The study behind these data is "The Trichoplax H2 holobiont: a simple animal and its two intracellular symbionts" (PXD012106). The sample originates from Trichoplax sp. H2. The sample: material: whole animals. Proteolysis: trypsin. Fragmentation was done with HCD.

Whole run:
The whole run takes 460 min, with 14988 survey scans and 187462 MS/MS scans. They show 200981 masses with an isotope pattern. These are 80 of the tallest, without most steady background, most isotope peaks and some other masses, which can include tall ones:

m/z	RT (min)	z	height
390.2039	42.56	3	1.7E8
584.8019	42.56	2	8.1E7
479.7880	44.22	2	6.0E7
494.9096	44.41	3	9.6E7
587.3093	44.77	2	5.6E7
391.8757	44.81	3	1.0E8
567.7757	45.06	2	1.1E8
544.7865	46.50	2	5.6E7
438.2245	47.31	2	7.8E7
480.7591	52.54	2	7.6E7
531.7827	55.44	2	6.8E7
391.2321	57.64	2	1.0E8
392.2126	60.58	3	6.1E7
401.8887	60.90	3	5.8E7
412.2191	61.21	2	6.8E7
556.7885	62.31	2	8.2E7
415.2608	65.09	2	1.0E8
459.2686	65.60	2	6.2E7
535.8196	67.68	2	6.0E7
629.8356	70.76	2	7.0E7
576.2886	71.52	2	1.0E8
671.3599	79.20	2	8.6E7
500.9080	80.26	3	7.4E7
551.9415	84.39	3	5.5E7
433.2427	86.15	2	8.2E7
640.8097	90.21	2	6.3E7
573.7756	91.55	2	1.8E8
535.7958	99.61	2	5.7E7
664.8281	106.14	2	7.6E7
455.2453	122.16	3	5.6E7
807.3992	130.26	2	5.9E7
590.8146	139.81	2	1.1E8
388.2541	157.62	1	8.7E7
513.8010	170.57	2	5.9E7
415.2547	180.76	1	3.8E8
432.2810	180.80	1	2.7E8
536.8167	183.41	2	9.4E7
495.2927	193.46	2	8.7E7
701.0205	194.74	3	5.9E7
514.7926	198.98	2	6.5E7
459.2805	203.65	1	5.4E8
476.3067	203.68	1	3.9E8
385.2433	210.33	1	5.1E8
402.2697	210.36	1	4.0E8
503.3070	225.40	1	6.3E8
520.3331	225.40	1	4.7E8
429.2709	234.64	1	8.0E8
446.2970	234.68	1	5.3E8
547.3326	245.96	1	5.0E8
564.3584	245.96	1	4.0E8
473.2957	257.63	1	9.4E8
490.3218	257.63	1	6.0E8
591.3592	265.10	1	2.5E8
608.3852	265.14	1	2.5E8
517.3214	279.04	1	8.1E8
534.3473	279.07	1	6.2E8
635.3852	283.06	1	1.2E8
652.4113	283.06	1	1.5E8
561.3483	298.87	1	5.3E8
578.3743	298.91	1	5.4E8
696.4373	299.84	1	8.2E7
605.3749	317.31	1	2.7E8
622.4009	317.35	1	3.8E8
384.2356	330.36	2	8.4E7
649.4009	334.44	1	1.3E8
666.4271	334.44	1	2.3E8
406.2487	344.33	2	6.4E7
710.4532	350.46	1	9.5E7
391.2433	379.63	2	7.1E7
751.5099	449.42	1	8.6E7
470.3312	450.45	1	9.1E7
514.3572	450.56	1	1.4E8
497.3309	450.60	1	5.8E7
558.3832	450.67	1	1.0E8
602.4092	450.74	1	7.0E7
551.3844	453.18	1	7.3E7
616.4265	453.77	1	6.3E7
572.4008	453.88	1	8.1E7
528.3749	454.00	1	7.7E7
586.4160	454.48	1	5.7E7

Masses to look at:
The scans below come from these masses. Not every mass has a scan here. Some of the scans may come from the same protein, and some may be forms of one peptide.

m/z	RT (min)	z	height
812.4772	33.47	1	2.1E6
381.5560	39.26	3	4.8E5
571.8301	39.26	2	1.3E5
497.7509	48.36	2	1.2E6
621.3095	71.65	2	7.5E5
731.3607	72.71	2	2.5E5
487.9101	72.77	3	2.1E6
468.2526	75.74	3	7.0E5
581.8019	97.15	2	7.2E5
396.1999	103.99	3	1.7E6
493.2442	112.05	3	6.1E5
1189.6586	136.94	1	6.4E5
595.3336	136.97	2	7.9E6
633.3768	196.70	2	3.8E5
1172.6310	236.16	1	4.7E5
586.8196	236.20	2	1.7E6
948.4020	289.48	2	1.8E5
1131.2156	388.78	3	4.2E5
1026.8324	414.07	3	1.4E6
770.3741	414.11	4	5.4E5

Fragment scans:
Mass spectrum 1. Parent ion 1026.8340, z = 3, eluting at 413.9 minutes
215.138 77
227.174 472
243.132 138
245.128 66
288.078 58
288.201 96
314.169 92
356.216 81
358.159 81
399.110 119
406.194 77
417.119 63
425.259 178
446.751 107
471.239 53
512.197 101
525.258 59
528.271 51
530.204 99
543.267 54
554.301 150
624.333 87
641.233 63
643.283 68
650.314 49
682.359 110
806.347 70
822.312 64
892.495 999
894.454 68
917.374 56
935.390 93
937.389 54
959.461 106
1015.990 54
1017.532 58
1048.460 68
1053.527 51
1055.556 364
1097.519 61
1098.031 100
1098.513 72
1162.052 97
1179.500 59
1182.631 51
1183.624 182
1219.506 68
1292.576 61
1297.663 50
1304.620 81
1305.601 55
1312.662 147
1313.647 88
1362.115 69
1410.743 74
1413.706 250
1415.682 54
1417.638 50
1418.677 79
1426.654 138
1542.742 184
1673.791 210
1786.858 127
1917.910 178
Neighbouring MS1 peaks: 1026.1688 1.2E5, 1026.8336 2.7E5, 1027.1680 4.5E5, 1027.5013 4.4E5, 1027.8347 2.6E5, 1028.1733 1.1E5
Likeliest peptide: LLEDGDLEYIMLMETEQYPLQEHLR
Chance of being right: 0.99
Close rivals: none
Peak identities:
215.138 77 internal LE-CO
227.174 472 b2
243.132 138 internal LE
245.128 66 internal IM
288.078 58 ?
288.201 96 y2
314.169 92 ?
356.216 81 b3
358.159 81 internal LED
399.110 119 ?
406.194 77 internal LEY
417.119 63 ?
425.259 178 y3
446.751 107 y7^2
471.239 53 b4
512.197 101 ?
525.258 59 ?
528.271 51 b5
530.204 99 ?
543.267 54 ?
554.301 150 y4
624.333 87 ?
641.233 63 ?
643.283 68 b6
650.314 49 ?
682.359 110 y5
806.347 70 ?
822.312 64 ?
892.495 999 y7
894.454 68 ?
917.374 56 ?
935.390 93 ?
937.389 54 ?
959.461 106 y15^2
1015.990 54 y16^2
1017.532 58 ?
1048.460 68 ?
1053.527 51 ?
1055.556 364 y8
1097.519 61 y17^2
1098.031 100 y17^2 isotope
1098.513 72 ?
1162.052 97 y18^2
1179.500 59 ?
1182.631 51 ?
1183.624 182 y9
1219.506 68 ?
1292.576 61 ?
1297.663 50 ?
1304.620 81 y21^2
1305.601 55 ?
1312.662 147 y10
1313.647 88 ?
1362.115 69 y22^2
1410.743 74 ?
1413.706 250 y11
1415.682 54 ?
1417.638 50 y23-H2O^2
1418.677 79 ?
1426.654 138 y23^2
1542.742 184 y12
1673.791 210 y13
1786.858 127 y14
1917.910 178 y15

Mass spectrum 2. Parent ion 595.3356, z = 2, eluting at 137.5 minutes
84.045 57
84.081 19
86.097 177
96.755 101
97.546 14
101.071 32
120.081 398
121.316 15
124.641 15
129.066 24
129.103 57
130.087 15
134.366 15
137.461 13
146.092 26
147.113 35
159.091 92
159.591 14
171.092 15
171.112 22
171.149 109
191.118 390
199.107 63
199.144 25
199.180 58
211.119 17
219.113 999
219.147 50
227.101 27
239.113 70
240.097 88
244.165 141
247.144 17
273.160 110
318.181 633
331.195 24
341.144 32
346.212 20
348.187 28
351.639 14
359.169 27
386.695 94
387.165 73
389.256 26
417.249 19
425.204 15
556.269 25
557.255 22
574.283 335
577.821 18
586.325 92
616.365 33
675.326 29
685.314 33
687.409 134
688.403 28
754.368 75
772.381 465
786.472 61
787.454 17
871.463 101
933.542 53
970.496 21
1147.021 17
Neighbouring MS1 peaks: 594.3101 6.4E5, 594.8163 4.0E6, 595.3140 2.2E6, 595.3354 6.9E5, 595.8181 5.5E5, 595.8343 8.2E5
Likeliest peptide: QQFVATLASPK
Chance of being right: 0.90
Close rivals: none
Peak identities:
84.045 57 Q-NH3 immonium
84.081 19 K-NH3 immonium
86.097 177 L/I immonium
96.755 101 ?
97.546 14 ?
101.071 32 a1
120.081 398 F immonium
121.316 15 ?
124.641 15 ?
129.066 24 ?
129.103 57 y1-H2O
130.087 15 y1-NH3
134.366 15 ?
137.461 13 ?
146.092 26 ?
147.113 35 y1
159.091 92 ?
159.591 14 ?
171.092 15 ?
171.112 22 ?
171.149 109 ?
191.118 390 ?
199.107 63 ?
199.144 25 ?
199.180 58 ?
211.119 17 ?
219.113 999 ?
219.147 50 ?
227.101 27 ?
239.113 70 b2-H2O
240.097 88 b2-NH3
244.165 141 y2
247.144 17 ?
273.160 110 ?
318.181 633 internal FVA
331.195 24 y3
341.144 32 ?
346.212 20 ?
348.187 28 ?
351.639 14 ?
359.169 27 ?
386.695 94 ?
387.165 73 b3-NH3
389.256 26 ?
417.249 19 ?
425.204 15 ?
556.269 25 ?
557.255 22 ?
574.283 335 ?
577.821 18 ?
586.325 92 precursor-H2O^2
616.365 33 y6
675.326 29 ?
685.314 33 ?
687.409 134 y7
688.403 28 ?
754.368 75 ?
772.381 465 ?
786.472 61 y8
787.454 17 ?
871.463 101 ?
933.542 53 y9
970.496 21 ?
1147.021 17 ?

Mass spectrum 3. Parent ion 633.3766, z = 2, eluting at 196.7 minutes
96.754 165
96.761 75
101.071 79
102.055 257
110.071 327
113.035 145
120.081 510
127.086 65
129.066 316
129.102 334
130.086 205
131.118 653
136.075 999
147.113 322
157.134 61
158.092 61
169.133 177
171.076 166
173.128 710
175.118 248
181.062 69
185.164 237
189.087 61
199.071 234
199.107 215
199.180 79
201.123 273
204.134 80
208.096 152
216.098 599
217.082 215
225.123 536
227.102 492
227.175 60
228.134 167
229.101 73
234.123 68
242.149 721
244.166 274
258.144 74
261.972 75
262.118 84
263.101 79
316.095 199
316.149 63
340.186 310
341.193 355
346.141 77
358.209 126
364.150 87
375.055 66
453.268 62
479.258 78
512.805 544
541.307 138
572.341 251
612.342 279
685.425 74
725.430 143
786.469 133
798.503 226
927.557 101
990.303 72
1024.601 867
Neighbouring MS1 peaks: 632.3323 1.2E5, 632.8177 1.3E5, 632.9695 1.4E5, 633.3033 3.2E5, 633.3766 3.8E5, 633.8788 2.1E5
Likeliest peptide: IQPELITLNPK
Chance of being right: 0.99
Close rivals: none
Peak identities:
96.754 165 ?
96.761 75 ?
101.071 79 Q immonium
102.055 257 E immonium
110.071 327 ?
113.035 145 ?
120.081 510 ?
127.086 65 ?
129.066 316 ?
129.102 334 y1-H2O
130.086 205 y1-NH3
131.118 653 ?
136.075 999 ?
147.113 322 y1
157.134 61 ?
158.092 61 ?
169.133 177 ?
171.076 166 ?
173.128 710 ?
175.118 248 ?
181.062 69 ?
185.164 237 ?
189.087 61 ?
199.071 234 ?
199.107 215 ?
199.180 79 ?
201.123 273 ?
204.134 80 ?
208.096 152 ?
216.098 599 ?
217.082 215 ?
225.123 536 b2-NH3
227.102 492 ?
227.175 60 ?
228.134 167 ?
229.101 73 ?
234.123 68 ?
242.149 721 b2
244.166 274 y2
258.144 74 ?
261.972 75 ?
262.118 84 ?
263.101 79 ?
316.095 199 ?
316.149 63 ?
340.186 310 internal PEL
341.193 355 ?
346.141 77 ?
358.209 126 y3
364.150 87 ?
375.055 66 ?
453.268 62 internal PELI
479.258 78 ?
512.805 544 y9^2
541.307 138 ?
572.341 251 y5
612.342 279 ?
685.425 74 y6
725.430 143 ?
786.469 133 ?
798.503 226 y7
927.557 101 y8
990.303 72 ?
1024.601 867 y9

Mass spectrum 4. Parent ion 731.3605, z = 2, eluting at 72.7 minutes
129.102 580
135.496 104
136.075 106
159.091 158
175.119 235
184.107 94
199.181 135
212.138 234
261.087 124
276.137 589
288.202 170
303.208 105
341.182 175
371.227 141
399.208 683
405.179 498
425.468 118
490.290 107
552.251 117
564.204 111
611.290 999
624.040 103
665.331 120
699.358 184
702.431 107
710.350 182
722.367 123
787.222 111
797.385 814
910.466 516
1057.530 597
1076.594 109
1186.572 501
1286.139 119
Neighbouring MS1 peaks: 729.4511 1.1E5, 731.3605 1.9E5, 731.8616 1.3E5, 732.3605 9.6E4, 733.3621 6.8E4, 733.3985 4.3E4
Likeliest peptide: M(+15.99)KEFLSVPDHSR
Chance of being right: 0.99
Close rivals: none
Peak identities:
129.102 580 ?
135.496 104 ?
136.075 106 ?
159.091 158 ?
175.119 235 y1
184.107 94 ?
199.181 135 ?
212.138 234 b2-CH4SO
261.087 124 ?
276.137 589 b2
288.202 170 ?
303.208 105 ?
341.182 175 b3-CH4SO
371.227 141 ?
399.208 683 y3
405.179 498 b3
425.468 118 ?
490.290 107 ?
552.251 117 b4
564.204 111 ?
611.290 999 y5
624.040 103 ?
665.331 120 b5
699.358 184 precursor-CH4SO^2
702.431 107 ?
710.350 182 y6
722.367 123 precursor-H2O^2
787.222 111 ?
797.385 814 y7
910.466 516 y8
1057.530 597 y9
1076.594 109 ?
1186.572 501 y10
1286.139 119 ?

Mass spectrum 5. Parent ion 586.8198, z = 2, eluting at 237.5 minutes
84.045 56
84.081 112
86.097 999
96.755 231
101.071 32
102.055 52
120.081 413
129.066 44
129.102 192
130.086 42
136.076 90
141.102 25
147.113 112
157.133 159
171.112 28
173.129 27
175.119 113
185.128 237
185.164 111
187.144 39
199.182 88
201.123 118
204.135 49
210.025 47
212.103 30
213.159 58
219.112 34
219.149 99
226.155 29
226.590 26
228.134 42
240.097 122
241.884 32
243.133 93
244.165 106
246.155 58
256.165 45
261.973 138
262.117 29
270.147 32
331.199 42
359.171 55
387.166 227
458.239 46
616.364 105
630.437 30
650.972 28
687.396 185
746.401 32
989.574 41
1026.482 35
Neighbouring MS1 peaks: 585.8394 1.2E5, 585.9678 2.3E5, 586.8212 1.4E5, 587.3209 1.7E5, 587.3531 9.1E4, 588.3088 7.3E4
Compared with scan 2, this peptide measures about 17.03 Da lighter. Shared peaks include that scan's y1, y2, y3, y6 and y7.
Likeliest peptide: (-17.03)-QQFVATLASPK
Chance of being right: 0.99
Close rivals: none
Peak identities:
84.045 56 a1
84.081 112 K-NH3 immonium
86.097 999 L/I immonium
96.755 231 ?
101.071 32 Q immonium
102.055 52 ?
120.081 413 F immonium
129.066 44 ?
129.102 192 y1-H2O
130.086 42 y1-NH3
136.076 90 ?
141.102 25 ?
147.113 112 y1
157.133 159 internal LA-CO
171.112 28 internal VA
173.129 27 ?
175.119 113 ?
185.128 237 internal LA
185.164 111 ?
187.144 39 ?
199.182 88 ?
201.123 118 ?
204.135 49 ?
210.025 47 ?
212.103 30 a2
213.159 58 ?
219.112 34 ?
219.149 99 ?
226.155 29 y2-H2O
226.590 26 ?
228.134 42 ?
240.097 122 b2
241.884 32 ?
243.133 93 ?
244.165 106 y2
246.155 58 ?
256.165 45 ?
261.973 138 ?
262.117 29 ?
270.147 32 ?
331.199 42 y3
359.171 55 a3
387.166 227 b3
458.239 46 ?
616.364 105 y6
630.437 30 ?
650.972 28 ?
687.396 185 y7
746.401 32 ?
989.574 41 ?
1026.482 35 ?

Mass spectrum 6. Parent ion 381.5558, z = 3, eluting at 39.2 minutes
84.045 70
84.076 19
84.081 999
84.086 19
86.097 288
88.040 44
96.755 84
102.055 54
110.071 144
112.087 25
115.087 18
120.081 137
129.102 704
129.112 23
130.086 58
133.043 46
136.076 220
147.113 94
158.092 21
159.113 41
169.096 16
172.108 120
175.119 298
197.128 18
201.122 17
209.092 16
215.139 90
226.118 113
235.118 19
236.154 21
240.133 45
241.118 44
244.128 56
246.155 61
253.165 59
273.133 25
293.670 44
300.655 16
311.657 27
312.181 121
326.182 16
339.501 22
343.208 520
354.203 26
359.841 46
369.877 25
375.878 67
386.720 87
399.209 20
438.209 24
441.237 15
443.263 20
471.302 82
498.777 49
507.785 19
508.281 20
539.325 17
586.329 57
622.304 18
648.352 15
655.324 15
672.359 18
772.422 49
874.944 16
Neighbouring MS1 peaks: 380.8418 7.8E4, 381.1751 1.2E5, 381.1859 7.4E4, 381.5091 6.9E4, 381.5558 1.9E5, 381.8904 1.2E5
Likeliest peptide: KEISVDKPAR
Chance of being right: 0.99
Close rivals: none
Peak identities:
84.045 70 E-H2O immonium
84.076 19 ?
84.081 999 K-NH3 immonium
84.086 19 ?
86.097 288 L/I immonium
88.040 44 D immonium
96.755 84 ?
102.055 54 E immonium
110.071 144 ?
112.087 25 R-NH3 immonium
115.087 18 ?
120.081 137 ?
129.102 704 ?
129.112 23 R immonium
130.086 58 ?
133.043 46 ?
136.076 220 ?
147.113 94 ?
158.092 21 y1-NH3
159.113 41 ?
169.096 16 ?
172.108 120 y3^2
175.119 298 y1
197.128 18 ?
201.122 17 ?
209.092 16 ?
215.139 90 ?
226.118 113 ?
235.118 19 ?
236.154 21 y4^2
240.133 45 b2-H2O
241.118 44 b2-NH3
244.128 56 ?
246.155 61 y2
253.165 59 ?
273.133 25 ?
293.670 44 y5^2
300.655 16 ?
311.657 27 ?
312.181 121 ?
326.182 16 y3-NH3
339.501 22 ?
343.208 520 y3
354.203 26 b3-NH3
359.841 46 ?
369.877 25 ?
375.878 67 precursor-NH3^3
386.720 87 y7^2
399.209 20 ?
438.209 24 ?
441.237 15 b4-NH3
443.263 20 y8^2
471.302 82 y4
498.777 49 y9-H2O^2
507.785 19 y9^2
508.281 20 ?
539.325 17 b5-H2O
586.329 57 y5
622.304 18 ?
648.352 15 ?
655.324 15 b6-NH3
672.359 18 b6
772.422 49 y7
874.944 16 ?

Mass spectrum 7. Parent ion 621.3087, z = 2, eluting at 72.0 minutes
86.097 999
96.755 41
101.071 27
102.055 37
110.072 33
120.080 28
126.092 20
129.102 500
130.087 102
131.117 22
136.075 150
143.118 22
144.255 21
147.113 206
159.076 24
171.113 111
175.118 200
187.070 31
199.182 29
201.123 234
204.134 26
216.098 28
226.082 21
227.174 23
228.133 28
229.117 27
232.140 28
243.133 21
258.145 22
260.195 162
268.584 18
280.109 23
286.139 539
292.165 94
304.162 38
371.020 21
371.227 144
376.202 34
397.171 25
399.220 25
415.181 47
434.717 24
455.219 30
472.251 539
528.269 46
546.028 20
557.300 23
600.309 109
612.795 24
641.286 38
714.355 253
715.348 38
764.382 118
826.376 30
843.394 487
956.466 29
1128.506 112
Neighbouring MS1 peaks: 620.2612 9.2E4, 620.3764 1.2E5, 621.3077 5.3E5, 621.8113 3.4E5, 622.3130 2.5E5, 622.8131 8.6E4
Likeliest peptide: IGDIENQPAER
Chance of being right: 0.99
Close rivals: none
Peak identities:
86.097 999 L/I immonium
96.755 41 ?
101.071 27 Q immonium
102.055 37 E immonium
110.072 33 ?
120.080 28 ?
126.092 20 ?
129.102 500 ?
130.087 102 ?
131.117 22 ?
136.075 150 ?
143.118 22 a2
144.255 21 ?
147.113 206 ?
159.076 24 ?
171.113 111 b2
175.118 200 y1
187.070 31 ?
199.182 29 ?
201.123 234 internal DI-CO
204.134 26 ?
216.098 28 ?
226.082 21 ?
227.174 23 ?
228.133 28 ?
229.117 27 internal DI
232.140 28 ?
243.133 21 internal IE
258.145 22 a3
260.195 162 ?
268.584 18 ?
280.109 23 ?
286.139 539 b3
292.165 94 ?
304.162 38 y2
371.020 21 ?
371.227 144 a4
376.202 34 ?
397.171 25 ?
399.220 25 b4
415.181 47 internal GDIE
434.717 24 ?
455.219 30 y4-NH3
472.251 539 y4
528.269 46 b5
546.028 20 ?
557.300 23 ?
600.309 109 y5
612.795 24 precursor-NH3^2
641.286 38 ?
714.355 253 y6
715.348 38 ?
764.382 118 ?
826.376 30 y7-NH3
843.394 487 y7
956.466 29 y8
1128.506 112 ?

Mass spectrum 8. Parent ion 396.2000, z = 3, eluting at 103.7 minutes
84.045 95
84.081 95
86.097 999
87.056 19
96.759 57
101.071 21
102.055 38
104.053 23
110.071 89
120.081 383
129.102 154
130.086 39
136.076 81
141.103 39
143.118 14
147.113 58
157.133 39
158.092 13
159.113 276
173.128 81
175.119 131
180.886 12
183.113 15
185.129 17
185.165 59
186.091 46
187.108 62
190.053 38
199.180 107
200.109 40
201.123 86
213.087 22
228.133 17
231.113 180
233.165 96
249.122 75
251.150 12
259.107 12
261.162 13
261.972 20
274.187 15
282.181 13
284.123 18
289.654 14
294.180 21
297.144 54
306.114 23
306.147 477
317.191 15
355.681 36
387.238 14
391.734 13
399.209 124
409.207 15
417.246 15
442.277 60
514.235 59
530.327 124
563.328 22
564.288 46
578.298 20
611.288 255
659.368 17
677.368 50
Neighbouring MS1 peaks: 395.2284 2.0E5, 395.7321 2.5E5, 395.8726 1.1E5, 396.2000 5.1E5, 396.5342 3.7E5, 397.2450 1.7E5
Relative to scan 4, this peptide measures about 275.13 Da lighter. Shared peaks include that scan's y1, y3 and y5.
Likeliest peptide: EFLSVPDHSR
Chance of being right: 0.99
Close rivals: none
Peak identities:
84.045 95 E-H2O immonium
84.081 95 ?
86.097 999 L/I immonium
87.056 19 ?
96.759 57 ?
101.071 21 ?
102.055 38 a1
104.053 23 ?
110.071 89 H immonium
120.081 383 F immonium
129.102 154 ?
130.086 39 ?
136.076 81 ?
141.103 39 ?
143.118 14 ?
147.113 58 ?
157.133 39 ?
158.092 13 y1-NH3
159.113 276 internal SV-CO
173.128 81 internal LS-CO
175.119 131 y1
180.886 12 ?
183.113 15 internal LS-H2O
185.129 17 ?
185.165 59 ?
186.091 46 ?
187.108 62 internal SV
190.053 38 ?
199.180 107 ?
200.109 40 y3^2
201.123 86 internal LS
213.087 22 internal PD
228.133 17 ?
231.113 180 ?
233.165 96 ?
249.122 75 a2
251.150 12 ?
259.107 12 b2-H2O
261.162 13 ?
261.972 20 ?
274.187 15 ?
282.181 13 ?
284.123 18 ?
289.654 14 ?
294.180 21 ?
297.144 54 y5-H2O^2
306.114 23 ?
306.147 477 y5^2
317.191 15 ?
355.681 36 y6^2
387.238 14 ?
391.734 13 ?
399.209 124 y3
409.207 15 ?
417.246 15 ?
442.277 60 ?
514.235 59 y4
530.327 124 ?
563.328 22 ?
564.288 46 ?
578.298 20 ?
611.288 255 y5
659.368 17 ?
677.368 50 ?

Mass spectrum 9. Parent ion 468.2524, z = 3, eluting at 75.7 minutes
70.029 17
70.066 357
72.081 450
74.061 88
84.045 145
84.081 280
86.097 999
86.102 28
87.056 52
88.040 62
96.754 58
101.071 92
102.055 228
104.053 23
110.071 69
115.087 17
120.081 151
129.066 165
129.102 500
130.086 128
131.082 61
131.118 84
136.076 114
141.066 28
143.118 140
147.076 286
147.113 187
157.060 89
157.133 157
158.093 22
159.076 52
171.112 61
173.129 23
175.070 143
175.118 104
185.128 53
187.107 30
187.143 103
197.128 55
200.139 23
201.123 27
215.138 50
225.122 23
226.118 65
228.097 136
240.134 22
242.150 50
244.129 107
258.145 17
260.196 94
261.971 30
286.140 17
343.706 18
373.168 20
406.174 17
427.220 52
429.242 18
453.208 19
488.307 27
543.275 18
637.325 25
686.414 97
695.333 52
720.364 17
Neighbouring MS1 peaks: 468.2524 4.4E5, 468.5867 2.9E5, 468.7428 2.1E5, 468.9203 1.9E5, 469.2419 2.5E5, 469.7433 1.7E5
Likeliest peptide: SSAVDKEPTVEIK
Chance of being right: 0.90
Close rivals: none
Peak identities:
70.029 17 ?
70.066 357 P immonium
72.081 450 V immonium
74.061 88 y1^2
84.045 145 E-H2O immonium
84.081 280 K-NH3 immonium
86.097 999 L/I immonium
86.102 28 ?
87.056 52 ?
88.040 62 D immonium
96.754 58 ?
101.071 92 ?
102.055 228 E immonium
104.053 23 ?
110.071 69 ?
115.087 17 ?
120.081 151 ?
129.066 165 ?
129.102 500 y1-H2O
130.086 128 y1-NH3
131.082 61 internal SA-CO
131.118 84 ?
136.076 114 ?
141.066 28 internal SA-H2O
143.118 140 internal AV-CO
147.076 286 a2
147.113 187 y1
157.060 89 b2-H2O
157.133 157 ?
158.093 22 ?
159.076 52 internal SA
171.112 61 internal AV
173.129 23 internal TV-CO
175.070 143 b2
175.118 104 ?
185.128 53 ?
187.107 30 ?
187.143 103 ?
197.128 55 ?
200.139 23 ?
201.123 27 internal TV
215.138 50 ?
225.122 23 ?
226.118 65 ?
228.097 136 b3-H2O
240.134 22 internal KE-H2O
242.150 50 ?
244.129 107 internal DK
258.145 17 internal KE
260.196 94 y2
261.971 30 ?
286.140 17 b6-NH3^2
343.706 18 y6^2
373.168 20 internal DKE
406.174 17 ?
427.220 52 internal EPTV
429.242 18 ?
453.208 19 ?
488.307 27 y4
543.275 18 ?
637.325 25 ?
686.414 97 y6
695.333 52 ?
720.364 17 ?

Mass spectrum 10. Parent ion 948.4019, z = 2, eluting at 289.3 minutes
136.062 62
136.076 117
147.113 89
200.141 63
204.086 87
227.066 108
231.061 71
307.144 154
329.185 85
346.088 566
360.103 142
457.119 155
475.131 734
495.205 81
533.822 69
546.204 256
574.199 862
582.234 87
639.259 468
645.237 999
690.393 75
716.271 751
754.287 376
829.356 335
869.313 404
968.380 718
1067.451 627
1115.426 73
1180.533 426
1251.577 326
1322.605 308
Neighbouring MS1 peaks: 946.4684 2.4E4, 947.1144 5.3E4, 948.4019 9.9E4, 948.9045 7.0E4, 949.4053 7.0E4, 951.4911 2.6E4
Likeliest peptide: no confident match

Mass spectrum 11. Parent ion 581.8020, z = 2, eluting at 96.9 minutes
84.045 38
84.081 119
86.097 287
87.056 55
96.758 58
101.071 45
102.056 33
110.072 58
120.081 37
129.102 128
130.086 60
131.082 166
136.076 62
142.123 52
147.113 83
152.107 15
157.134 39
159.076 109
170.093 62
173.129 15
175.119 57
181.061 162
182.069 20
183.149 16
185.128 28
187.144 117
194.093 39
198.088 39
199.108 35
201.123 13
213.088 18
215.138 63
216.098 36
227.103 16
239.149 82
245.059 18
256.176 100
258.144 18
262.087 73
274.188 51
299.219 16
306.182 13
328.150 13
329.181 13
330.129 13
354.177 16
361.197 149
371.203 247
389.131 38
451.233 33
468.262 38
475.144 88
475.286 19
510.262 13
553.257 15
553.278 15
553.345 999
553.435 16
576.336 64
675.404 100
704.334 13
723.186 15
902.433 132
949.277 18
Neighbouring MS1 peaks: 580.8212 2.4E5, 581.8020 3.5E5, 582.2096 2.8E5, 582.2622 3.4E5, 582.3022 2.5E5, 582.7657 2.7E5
Likeliest peptide: SADDVVTINTK
Chance of being right: 0.99
Close rivals: none
Peak identities:
84.045 38 ?
84.081 119 K-NH3 immonium
86.097 287 L/I immonium
87.056 55 N immonium
96.758 58 ?
101.071 45 ?
102.056 33 ?
110.072 58 ?
120.081 37 ?
129.102 128 y1-H2O
130.086 60 y1-NH3
131.082 166 a2
136.076 62 ?
142.123 52 ?
147.113 83 y1
152.107 15 ?
157.134 39 ?
159.076 109 b2
170.093 62 ?
173.129 15 ?
175.119 57 ?
181.061 162 ?
182.069 20 ?
183.149 16 ?
185.128 28 ?
187.144 117 ?
194.093 39 ?
198.088 39 ?
199.108 35 ?
201.123 13 ?
213.088 18 ?
215.138 63 ?
216.098 36 ?
227.103 16 ?
239.149 82 ?
245.059 18 ?
256.176 100 ?
258.144 18 ?
262.087 73 ?
274.188 51 ?
299.219 16 ?
306.182 13 ?
328.150 13 ?
329.181 13 internal TIN
330.129 13 internal DDV
354.177 16 ?
361.197 149 ?
371.203 247 ?
389.131 38 b4
451.233 33 ?
468.262 38 ?
475.144 88 ?
475.286 19 y4
510.262 13 ?
553.257 15 ?
553.278 15 ?
553.345 999 ?
553.435 16 ?
576.336 64 y5
675.404 100 y6
704.334 13 ?
723.186 15 ?
902.433 132 ?
949.277 18 ?

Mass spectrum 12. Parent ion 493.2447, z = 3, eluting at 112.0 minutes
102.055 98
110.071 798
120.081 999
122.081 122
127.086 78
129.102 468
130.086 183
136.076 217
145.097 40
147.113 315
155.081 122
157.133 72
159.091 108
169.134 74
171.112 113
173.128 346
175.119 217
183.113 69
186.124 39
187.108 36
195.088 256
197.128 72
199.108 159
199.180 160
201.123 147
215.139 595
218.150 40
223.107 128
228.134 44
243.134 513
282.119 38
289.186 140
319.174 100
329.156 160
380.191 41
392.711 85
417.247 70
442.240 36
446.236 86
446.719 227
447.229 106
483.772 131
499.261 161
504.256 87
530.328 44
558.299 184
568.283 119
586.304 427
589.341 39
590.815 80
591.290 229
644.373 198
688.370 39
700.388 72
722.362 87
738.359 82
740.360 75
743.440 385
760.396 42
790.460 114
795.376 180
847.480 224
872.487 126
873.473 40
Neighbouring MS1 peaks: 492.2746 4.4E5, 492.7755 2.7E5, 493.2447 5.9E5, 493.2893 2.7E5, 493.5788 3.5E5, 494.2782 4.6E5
Likeliest peptide: RGDIGSPGFSGNWK
Chance of being right: 0.99
Close rivals: none
Peak identities:
102.055 98 ?
110.071 798 ?
120.081 999 F immonium
122.081 122 ?
127.086 78 ?
129.102 468 y1-H2O
130.086 183 y1-NH3
136.076 217 ?
145.097 40 ?
147.113 315 y1
155.081 122 ?
157.133 72 ?
159.091 108 W immonium
169.134 74 ?
171.112 113 ?
173.128 346 ?
175.119 217 ?
183.113 69 ?
186.124 39 ?
187.108 36 ?
195.088 256 ?
197.128 72 ?
199.108 159 ?
199.180 160 ?
201.123 147 ?
215.139 595 ?
218.150 40 ?
223.107 128 ?
228.134 44 ?
243.134 513 ?
282.119 38 ?
289.186 140 ?
319.174 100 ?
329.156 160 b3
380.191 41 ?
392.711 85 ?
417.247 70 ?
442.240 36 b4
446.236 86 ?
446.719 227 y8^2
447.229 106 y3
483.772 131 ?
499.261 161 b5
504.256 87 y4
530.328 44 ?
558.299 184 ?
568.283 119 b6-H2O
586.304 427 ?
589.341 39 ?
590.815 80 ?
591.290 229 y5
644.373 198 ?
688.370 39 ?
700.388 72 ?
722.362 87 b8-H2O
738.359 82 y6
740.360 75 b8
743.440 385 ?
760.396 42 ?
790.460 114 ?
795.376 180 y7
847.480 224 ?
872.487 126 ?
873.473 40 ?

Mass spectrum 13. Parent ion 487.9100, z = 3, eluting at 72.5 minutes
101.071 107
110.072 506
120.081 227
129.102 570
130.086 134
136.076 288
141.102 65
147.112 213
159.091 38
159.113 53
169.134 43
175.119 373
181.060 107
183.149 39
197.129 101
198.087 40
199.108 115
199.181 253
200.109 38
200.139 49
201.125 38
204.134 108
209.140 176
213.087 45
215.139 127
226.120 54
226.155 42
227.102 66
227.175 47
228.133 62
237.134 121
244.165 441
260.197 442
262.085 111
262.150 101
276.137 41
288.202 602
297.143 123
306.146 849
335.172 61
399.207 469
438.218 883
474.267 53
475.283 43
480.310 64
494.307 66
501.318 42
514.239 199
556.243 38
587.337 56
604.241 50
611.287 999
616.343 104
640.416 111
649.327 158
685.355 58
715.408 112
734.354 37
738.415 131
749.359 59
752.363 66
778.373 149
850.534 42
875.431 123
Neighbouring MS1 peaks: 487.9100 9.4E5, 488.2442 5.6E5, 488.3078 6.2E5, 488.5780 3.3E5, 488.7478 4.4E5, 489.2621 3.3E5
Same neutral mass as scan 4, in a different charge state and at about the same time. The peaks in common include scan 4's b2, y1, y3 and y5.
Likeliest peptide: M(+15.99)KEFLSVPDHSR
Chance of being right: 0.98
Close rivals: none
Peak identities:
101.071 107 ?
110.072 506 H immonium
120.081 227 F immonium
129.102 570 ?
130.086 134 ?
136.076 288 ?
141.102 65 ?
147.112 213 ?
159.091 38 ?
159.113 53 ?
169.134 43 ?
175.119 373 y1
181.060 107 ?
183.149 39 ?
197.129 101 ?
198.087 40 ?
199.108 115 ?
199.181 253 ?
200.109 38 y3^2
200.139 49 ?
201.125 38 ?
204.134 108 ?
209.140 176 ?
213.087 45 ?
215.139 127 ?
226.120 54 ?
226.155 42 ?
227.102 66 ?
227.175 47 ?
228.133 62 ?
237.134 121 ?
244.165 441 ?
260.197 442 ?
262.085 111 ?
262.150 101 y2
276.137 41 b2
288.202 602 ?
297.143 123 y5-H2O^2
306.146 849 y5^2
335.172 61 ?
399.207 469 y3
438.218 883 ?
474.267 53 ?
475.283 43 ?
480.310 64 ?
494.307 66 ?
501.318 42 ?
514.239 199 y4
556.243 38 ?
587.337 56 ?
604.241 50 ?
611.287 999 y5
616.343 104 ?
640.416 111 ?
649.327 158 y11-NH3^2
685.355 58 ?
715.408 112 ?
734.354 37 b6-H2O
738.415 131 ?
749.359 59 ?
752.363 66 b6
778.373 149 ?
850.534 42 ?
875.431 123 ?

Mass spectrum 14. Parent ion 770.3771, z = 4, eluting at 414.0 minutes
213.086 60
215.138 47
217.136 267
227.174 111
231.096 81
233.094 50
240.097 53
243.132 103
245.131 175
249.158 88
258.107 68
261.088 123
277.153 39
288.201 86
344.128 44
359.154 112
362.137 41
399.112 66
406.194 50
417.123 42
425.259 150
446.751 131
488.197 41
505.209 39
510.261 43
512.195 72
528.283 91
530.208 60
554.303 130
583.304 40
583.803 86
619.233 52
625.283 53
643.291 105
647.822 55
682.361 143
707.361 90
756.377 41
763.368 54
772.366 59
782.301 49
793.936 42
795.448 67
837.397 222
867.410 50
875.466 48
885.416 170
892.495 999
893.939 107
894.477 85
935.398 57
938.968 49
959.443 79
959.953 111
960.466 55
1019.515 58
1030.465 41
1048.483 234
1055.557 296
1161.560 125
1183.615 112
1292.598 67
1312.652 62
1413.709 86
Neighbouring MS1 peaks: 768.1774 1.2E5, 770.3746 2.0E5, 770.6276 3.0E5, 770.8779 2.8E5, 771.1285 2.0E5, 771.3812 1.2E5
Same neutral mass as scan 1, in a different charge state and at about the same time. The peaks in common include that scan's y4, y5, y7, y7^2, y8, y9, y10 and y11.
Likeliest peptide: LLEDGDLEYIMLMETEQYPLQEHLR
Chance of being right: 0.99
Close rivals: none
Peak identities:
213.086 60 internal ET-H2O
215.138 47 internal LE-CO
217.136 267 internal IM-CO
227.174 111 b2
231.096 81 internal ET
233.094 50 internal ME-CO
240.097 53 internal EQ-H2O
243.132 103 internal LE
245.131 175 internal IM
249.158 88 internal YI-CO
258.107 68 internal EQ
261.088 123 internal ME
277.153 39 internal YI
288.201 86 y2
344.128 44 internal MET-H2O
359.154 112 internal TEQ
362.137 41 internal MET
399.112 66 ?
406.194 50 internal LEY
417.123 42 internal EDGD
425.259 150 y3
446.751 131 y7^2
488.197 41 internal ETEQ
505.209 39 internal MLME
510.261 43 ?
512.195 72 ?
528.283 91 y8^2
530.208 60 ?
554.303 130 y4
583.304 40 y9-H2O^2
583.803 86 y9-NH3^2
619.233 52 ?
625.283 53 b6-H2O
643.291 105 b6
647.822 55 y10-H2O^2
682.361 143 y5
707.361 90 y11^2
756.377 41 b7
763.368 54 y12-NH3^2
772.366 59 ?
782.301 49 ?
793.936 42 ?
795.448 67 y6
837.397 222 y13^2
867.410 50 b8-H2O
875.466 48 y7-NH3
885.416 170 b8
892.495 999 y7
893.939 107 y14^2
894.477 85 ?
935.398 57 ?
938.968 49 ?
959.443 79 ?
959.953 111 ?
960.466 55 ?
1019.515 58 ?
1030.465 41 b9-H2O
1048.483 234 b9
1055.557 296 y8
1161.560 125 b10
1183.615 112 y9
1292.598 67 b11
1312.652 62 y10
1413.709 86 y11

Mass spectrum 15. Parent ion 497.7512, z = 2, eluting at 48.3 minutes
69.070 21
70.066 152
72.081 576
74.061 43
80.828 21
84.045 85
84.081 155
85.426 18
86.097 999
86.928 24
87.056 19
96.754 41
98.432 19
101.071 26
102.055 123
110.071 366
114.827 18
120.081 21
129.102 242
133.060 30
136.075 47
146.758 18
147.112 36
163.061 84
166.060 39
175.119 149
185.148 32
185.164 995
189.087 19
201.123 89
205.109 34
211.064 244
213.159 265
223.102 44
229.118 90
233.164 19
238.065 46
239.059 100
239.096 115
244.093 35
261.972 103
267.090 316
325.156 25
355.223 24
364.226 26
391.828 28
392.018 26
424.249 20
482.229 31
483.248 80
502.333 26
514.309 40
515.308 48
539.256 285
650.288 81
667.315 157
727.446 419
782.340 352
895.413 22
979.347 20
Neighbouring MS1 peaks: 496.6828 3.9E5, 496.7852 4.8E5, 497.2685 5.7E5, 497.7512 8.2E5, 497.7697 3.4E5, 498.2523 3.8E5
Likeliest peptide: VIDQGGSYR
Chance of being right: 0.99
Close rivals: none
Peak identities:
69.070 21 ?
70.066 152 ?
72.081 576 V immonium
74.061 43 ?
80.828 21 ?
84.045 85 Q-NH3 immonium
84.081 155 ?
85.426 18 ?
86.097 999 L/I immonium
86.928 24 ?
87.056 19 ?
96.754 41 ?
98.432 19 ?
101.071 26 Q immonium
102.055 123 ?
110.071 366 ?
114.827 18 ?
120.081 21 ?
129.102 242 ?
133.060 30 ?
136.075 47 Y immonium
146.758 18 ?
147.112 36 ?
163.061 84 ?
166.060 39 ?
175.119 149 y1
185.148 32 ?
185.164 995 a2
189.087 19 ?
201.123 89 internal ID-CO
205.109 34 ?
211.064 244 ?
213.159 265 b2
223.102 44 ?
229.118 90 internal ID
233.164 19 ?
238.065 46 ?
239.059 100 ?
239.096 115 ?
244.093 35 internal DQ
261.972 103 ?
267.090 316 ?
325.156 25 y6-H2O^2
355.223 24 ?
364.226 26 ?
391.828 28 ?
392.018 26 ?
424.249 20 ?
482.229 31 y4
483.248 80 ?
502.333 26 ?
514.309 40 ?
515.308 48 ?
539.256 285 y5
650.288 81 y6-NH3
667.315 157 y6
727.446 419 ?
782.340 352 y7
895.413 22 y8
979.347 20 ?

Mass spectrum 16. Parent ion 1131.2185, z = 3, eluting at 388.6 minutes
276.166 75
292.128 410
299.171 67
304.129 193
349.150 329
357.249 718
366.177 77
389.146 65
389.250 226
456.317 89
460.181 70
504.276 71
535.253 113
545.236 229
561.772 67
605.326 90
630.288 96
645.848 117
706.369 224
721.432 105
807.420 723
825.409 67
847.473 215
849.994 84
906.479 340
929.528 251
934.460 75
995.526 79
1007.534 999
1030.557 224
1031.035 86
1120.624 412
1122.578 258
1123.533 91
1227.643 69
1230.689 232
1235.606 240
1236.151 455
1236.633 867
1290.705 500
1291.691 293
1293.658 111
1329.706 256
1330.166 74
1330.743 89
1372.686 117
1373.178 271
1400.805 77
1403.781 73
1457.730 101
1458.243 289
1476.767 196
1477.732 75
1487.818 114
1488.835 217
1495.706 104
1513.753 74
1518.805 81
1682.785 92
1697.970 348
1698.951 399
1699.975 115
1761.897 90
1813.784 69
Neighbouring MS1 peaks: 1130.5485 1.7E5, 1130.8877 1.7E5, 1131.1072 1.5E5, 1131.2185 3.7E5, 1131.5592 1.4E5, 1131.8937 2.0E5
Likeliest peptide: AAIAHNLGVC(+57.02)DIMEGEMTNNQITVTTTDITR via the M+2 peak
Chance of being right: 0.90
Close rivals: none
Peak identities:
276.166 75 y2
292.128 410 ?
299.171 67 ?
304.129 193 ?
349.150 329 ?
357.249 718 ?
366.177 77 ?
389.146 65 internal C(+57.02)DI
389.250 226 y3
456.317 89 ?
460.181 70 ?
504.276 71 y4
535.253 113 ?
545.236 229 ?
561.772 67 b11^2
605.326 90 y5
630.288 96 ?
645.848 117 ?
706.369 224 y6
721.432 105 ?
807.420 723 y7
825.409 67 ?
847.473 215 b9
849.994 84 ?
906.479 340 y8
929.528 251 ?
934.460 75 ?
995.526 79 ?
1007.534 999 y9
1030.557 224 ?
1031.035 86 ?
1120.624 412 y10
1122.578 258 ?
1123.533 91 ?
1227.643 69 ?
1230.689 232 y11-H2O
1235.606 240 b12
1236.151 455 ?
1236.633 867 ?
1290.705 500 ?
1291.691 293 ?
1293.658 111 ?
1329.706 256 ?
1330.166 74 ?
1330.743 89 ?
1372.686 117 ?
1373.178 271 ?
1400.805 77 ?
1403.781 73 ?
1457.730 101 ?
1458.243 289 ?
1476.767 196 y13
1477.732 75 ?
1487.818 114 ?
1488.835 217 ?
1495.706 104 b14
1513.753 74 ?
1518.805 81 ?
1682.785 92 ?
1697.970 348 ?
1698.951 399 ?
1699.975 115 ?
1761.897 90 ?
1813.784 69 ?

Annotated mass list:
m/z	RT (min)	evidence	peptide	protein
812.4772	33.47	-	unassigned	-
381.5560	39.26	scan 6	KEISVDKPAR	BING4 C-terminal domain-containing protein (B3RN80)
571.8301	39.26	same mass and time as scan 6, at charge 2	KEISVDKPAR	BING4 C-terminal domain-containing protein (B3RN80)
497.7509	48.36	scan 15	VIDQGGSYR	Replication protein A subunit (B3S571)
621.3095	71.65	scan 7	IGDIENQPAER	Replication protein A subunit (B3S571)
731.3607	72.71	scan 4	M(+15.99)KEFLSVPDHSR	Enoyl-CoA delta isomerase 1, mitochondrial (B3S9B8)
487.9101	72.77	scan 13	M(+15.99)KEFLSVPDHSR	Enoyl-CoA delta isomerase 1, mitochondrial (B3S9B8)
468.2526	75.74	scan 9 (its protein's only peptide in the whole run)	SSAVDKEPTVEIK	DNA repair nuclease/redox regulator APEX1 (B3S9Q4) (rests on one peptide)
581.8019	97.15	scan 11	SADDVVTINTK	Replication protein A subunit (B3S571)
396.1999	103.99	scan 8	EFLSVPDHSR	Enoyl-CoA delta isomerase 1, mitochondrial (B3S9B8)
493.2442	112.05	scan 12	RGDIGSPGFSGNWK	Replication protein A subunit (B3S571)
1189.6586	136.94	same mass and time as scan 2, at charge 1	QQFVATLASPK	Enoyl-CoA delta isomerase 1, mitochondrial (B3S9B8)
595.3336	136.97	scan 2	QQFVATLASPK	Enoyl-CoA delta isomerase 1, mitochondrial (B3S9B8)
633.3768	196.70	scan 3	IQPELITLNPK	BING4 C-terminal domain-containing protein (B3RN80)
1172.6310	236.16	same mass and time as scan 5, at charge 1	(-17.03)-QQFVATLASPK	Enoyl-CoA delta isomerase 1, mitochondrial (B3S9B8)
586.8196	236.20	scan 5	(-17.03)-QQFVATLASPK	Enoyl-CoA delta isomerase 1, mitochondrial (B3S9B8)
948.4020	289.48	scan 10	unassigned	-
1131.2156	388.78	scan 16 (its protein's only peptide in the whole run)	AAIAHNLGVC(+57.02)DIMEGEMTNNQITVTTTDITR via the M+2 peak	THAP4-like heme-binding domain-containing protein (B3RIY9) (rests on one peptide)
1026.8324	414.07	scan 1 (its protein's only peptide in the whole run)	LLEDGDLEYIMLMETEQYPLQEHLR	THAP4-like heme-binding domain-containing protein (B3RIY9) (rests on one peptide)
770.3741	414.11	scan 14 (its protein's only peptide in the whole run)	LLEDGDLEYIMLMETEQYPLQEHLR	THAP4-like heme-binding domain-containing protein (B3RIY9) (rests on one peptide)

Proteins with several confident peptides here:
- Scans 1, 14 and 16: 2 peptides of THAP4-like heme-binding domain-containing protein (TRIADDRAFT_51419, B3RIY9, Trichoplax adhaerens). These scans cover residues 112-142 and 160-184 of its 190 residues.
- Scans 2, 4, 5, 8 and 13: 3 peptides of Enoyl-CoA delta isomerase 1, mitochondrial (TRIADDRAFT_31655, B3S9B8, Trichoplax adhaerens). These scans cover residues 180-191 and 215-225 of its 242 residues.
- Scans 3 and 6: 2 peptides of BING4 C-terminal domain-containing protein (TRIADDRAFT_53071, B3RN80, Trichoplax adhaerens). These scans cover residues 378-388 and 395-404 of its 432 residues.
- Scans 7, 11, 12 and 15: 4 peptides of Replication protein A subunit (TRIADDRAFT_50671, B3S571, Trichoplax adhaerens). These scans cover residues 246-256, 266-276, 371-384 and 431-439 of its 556 residues.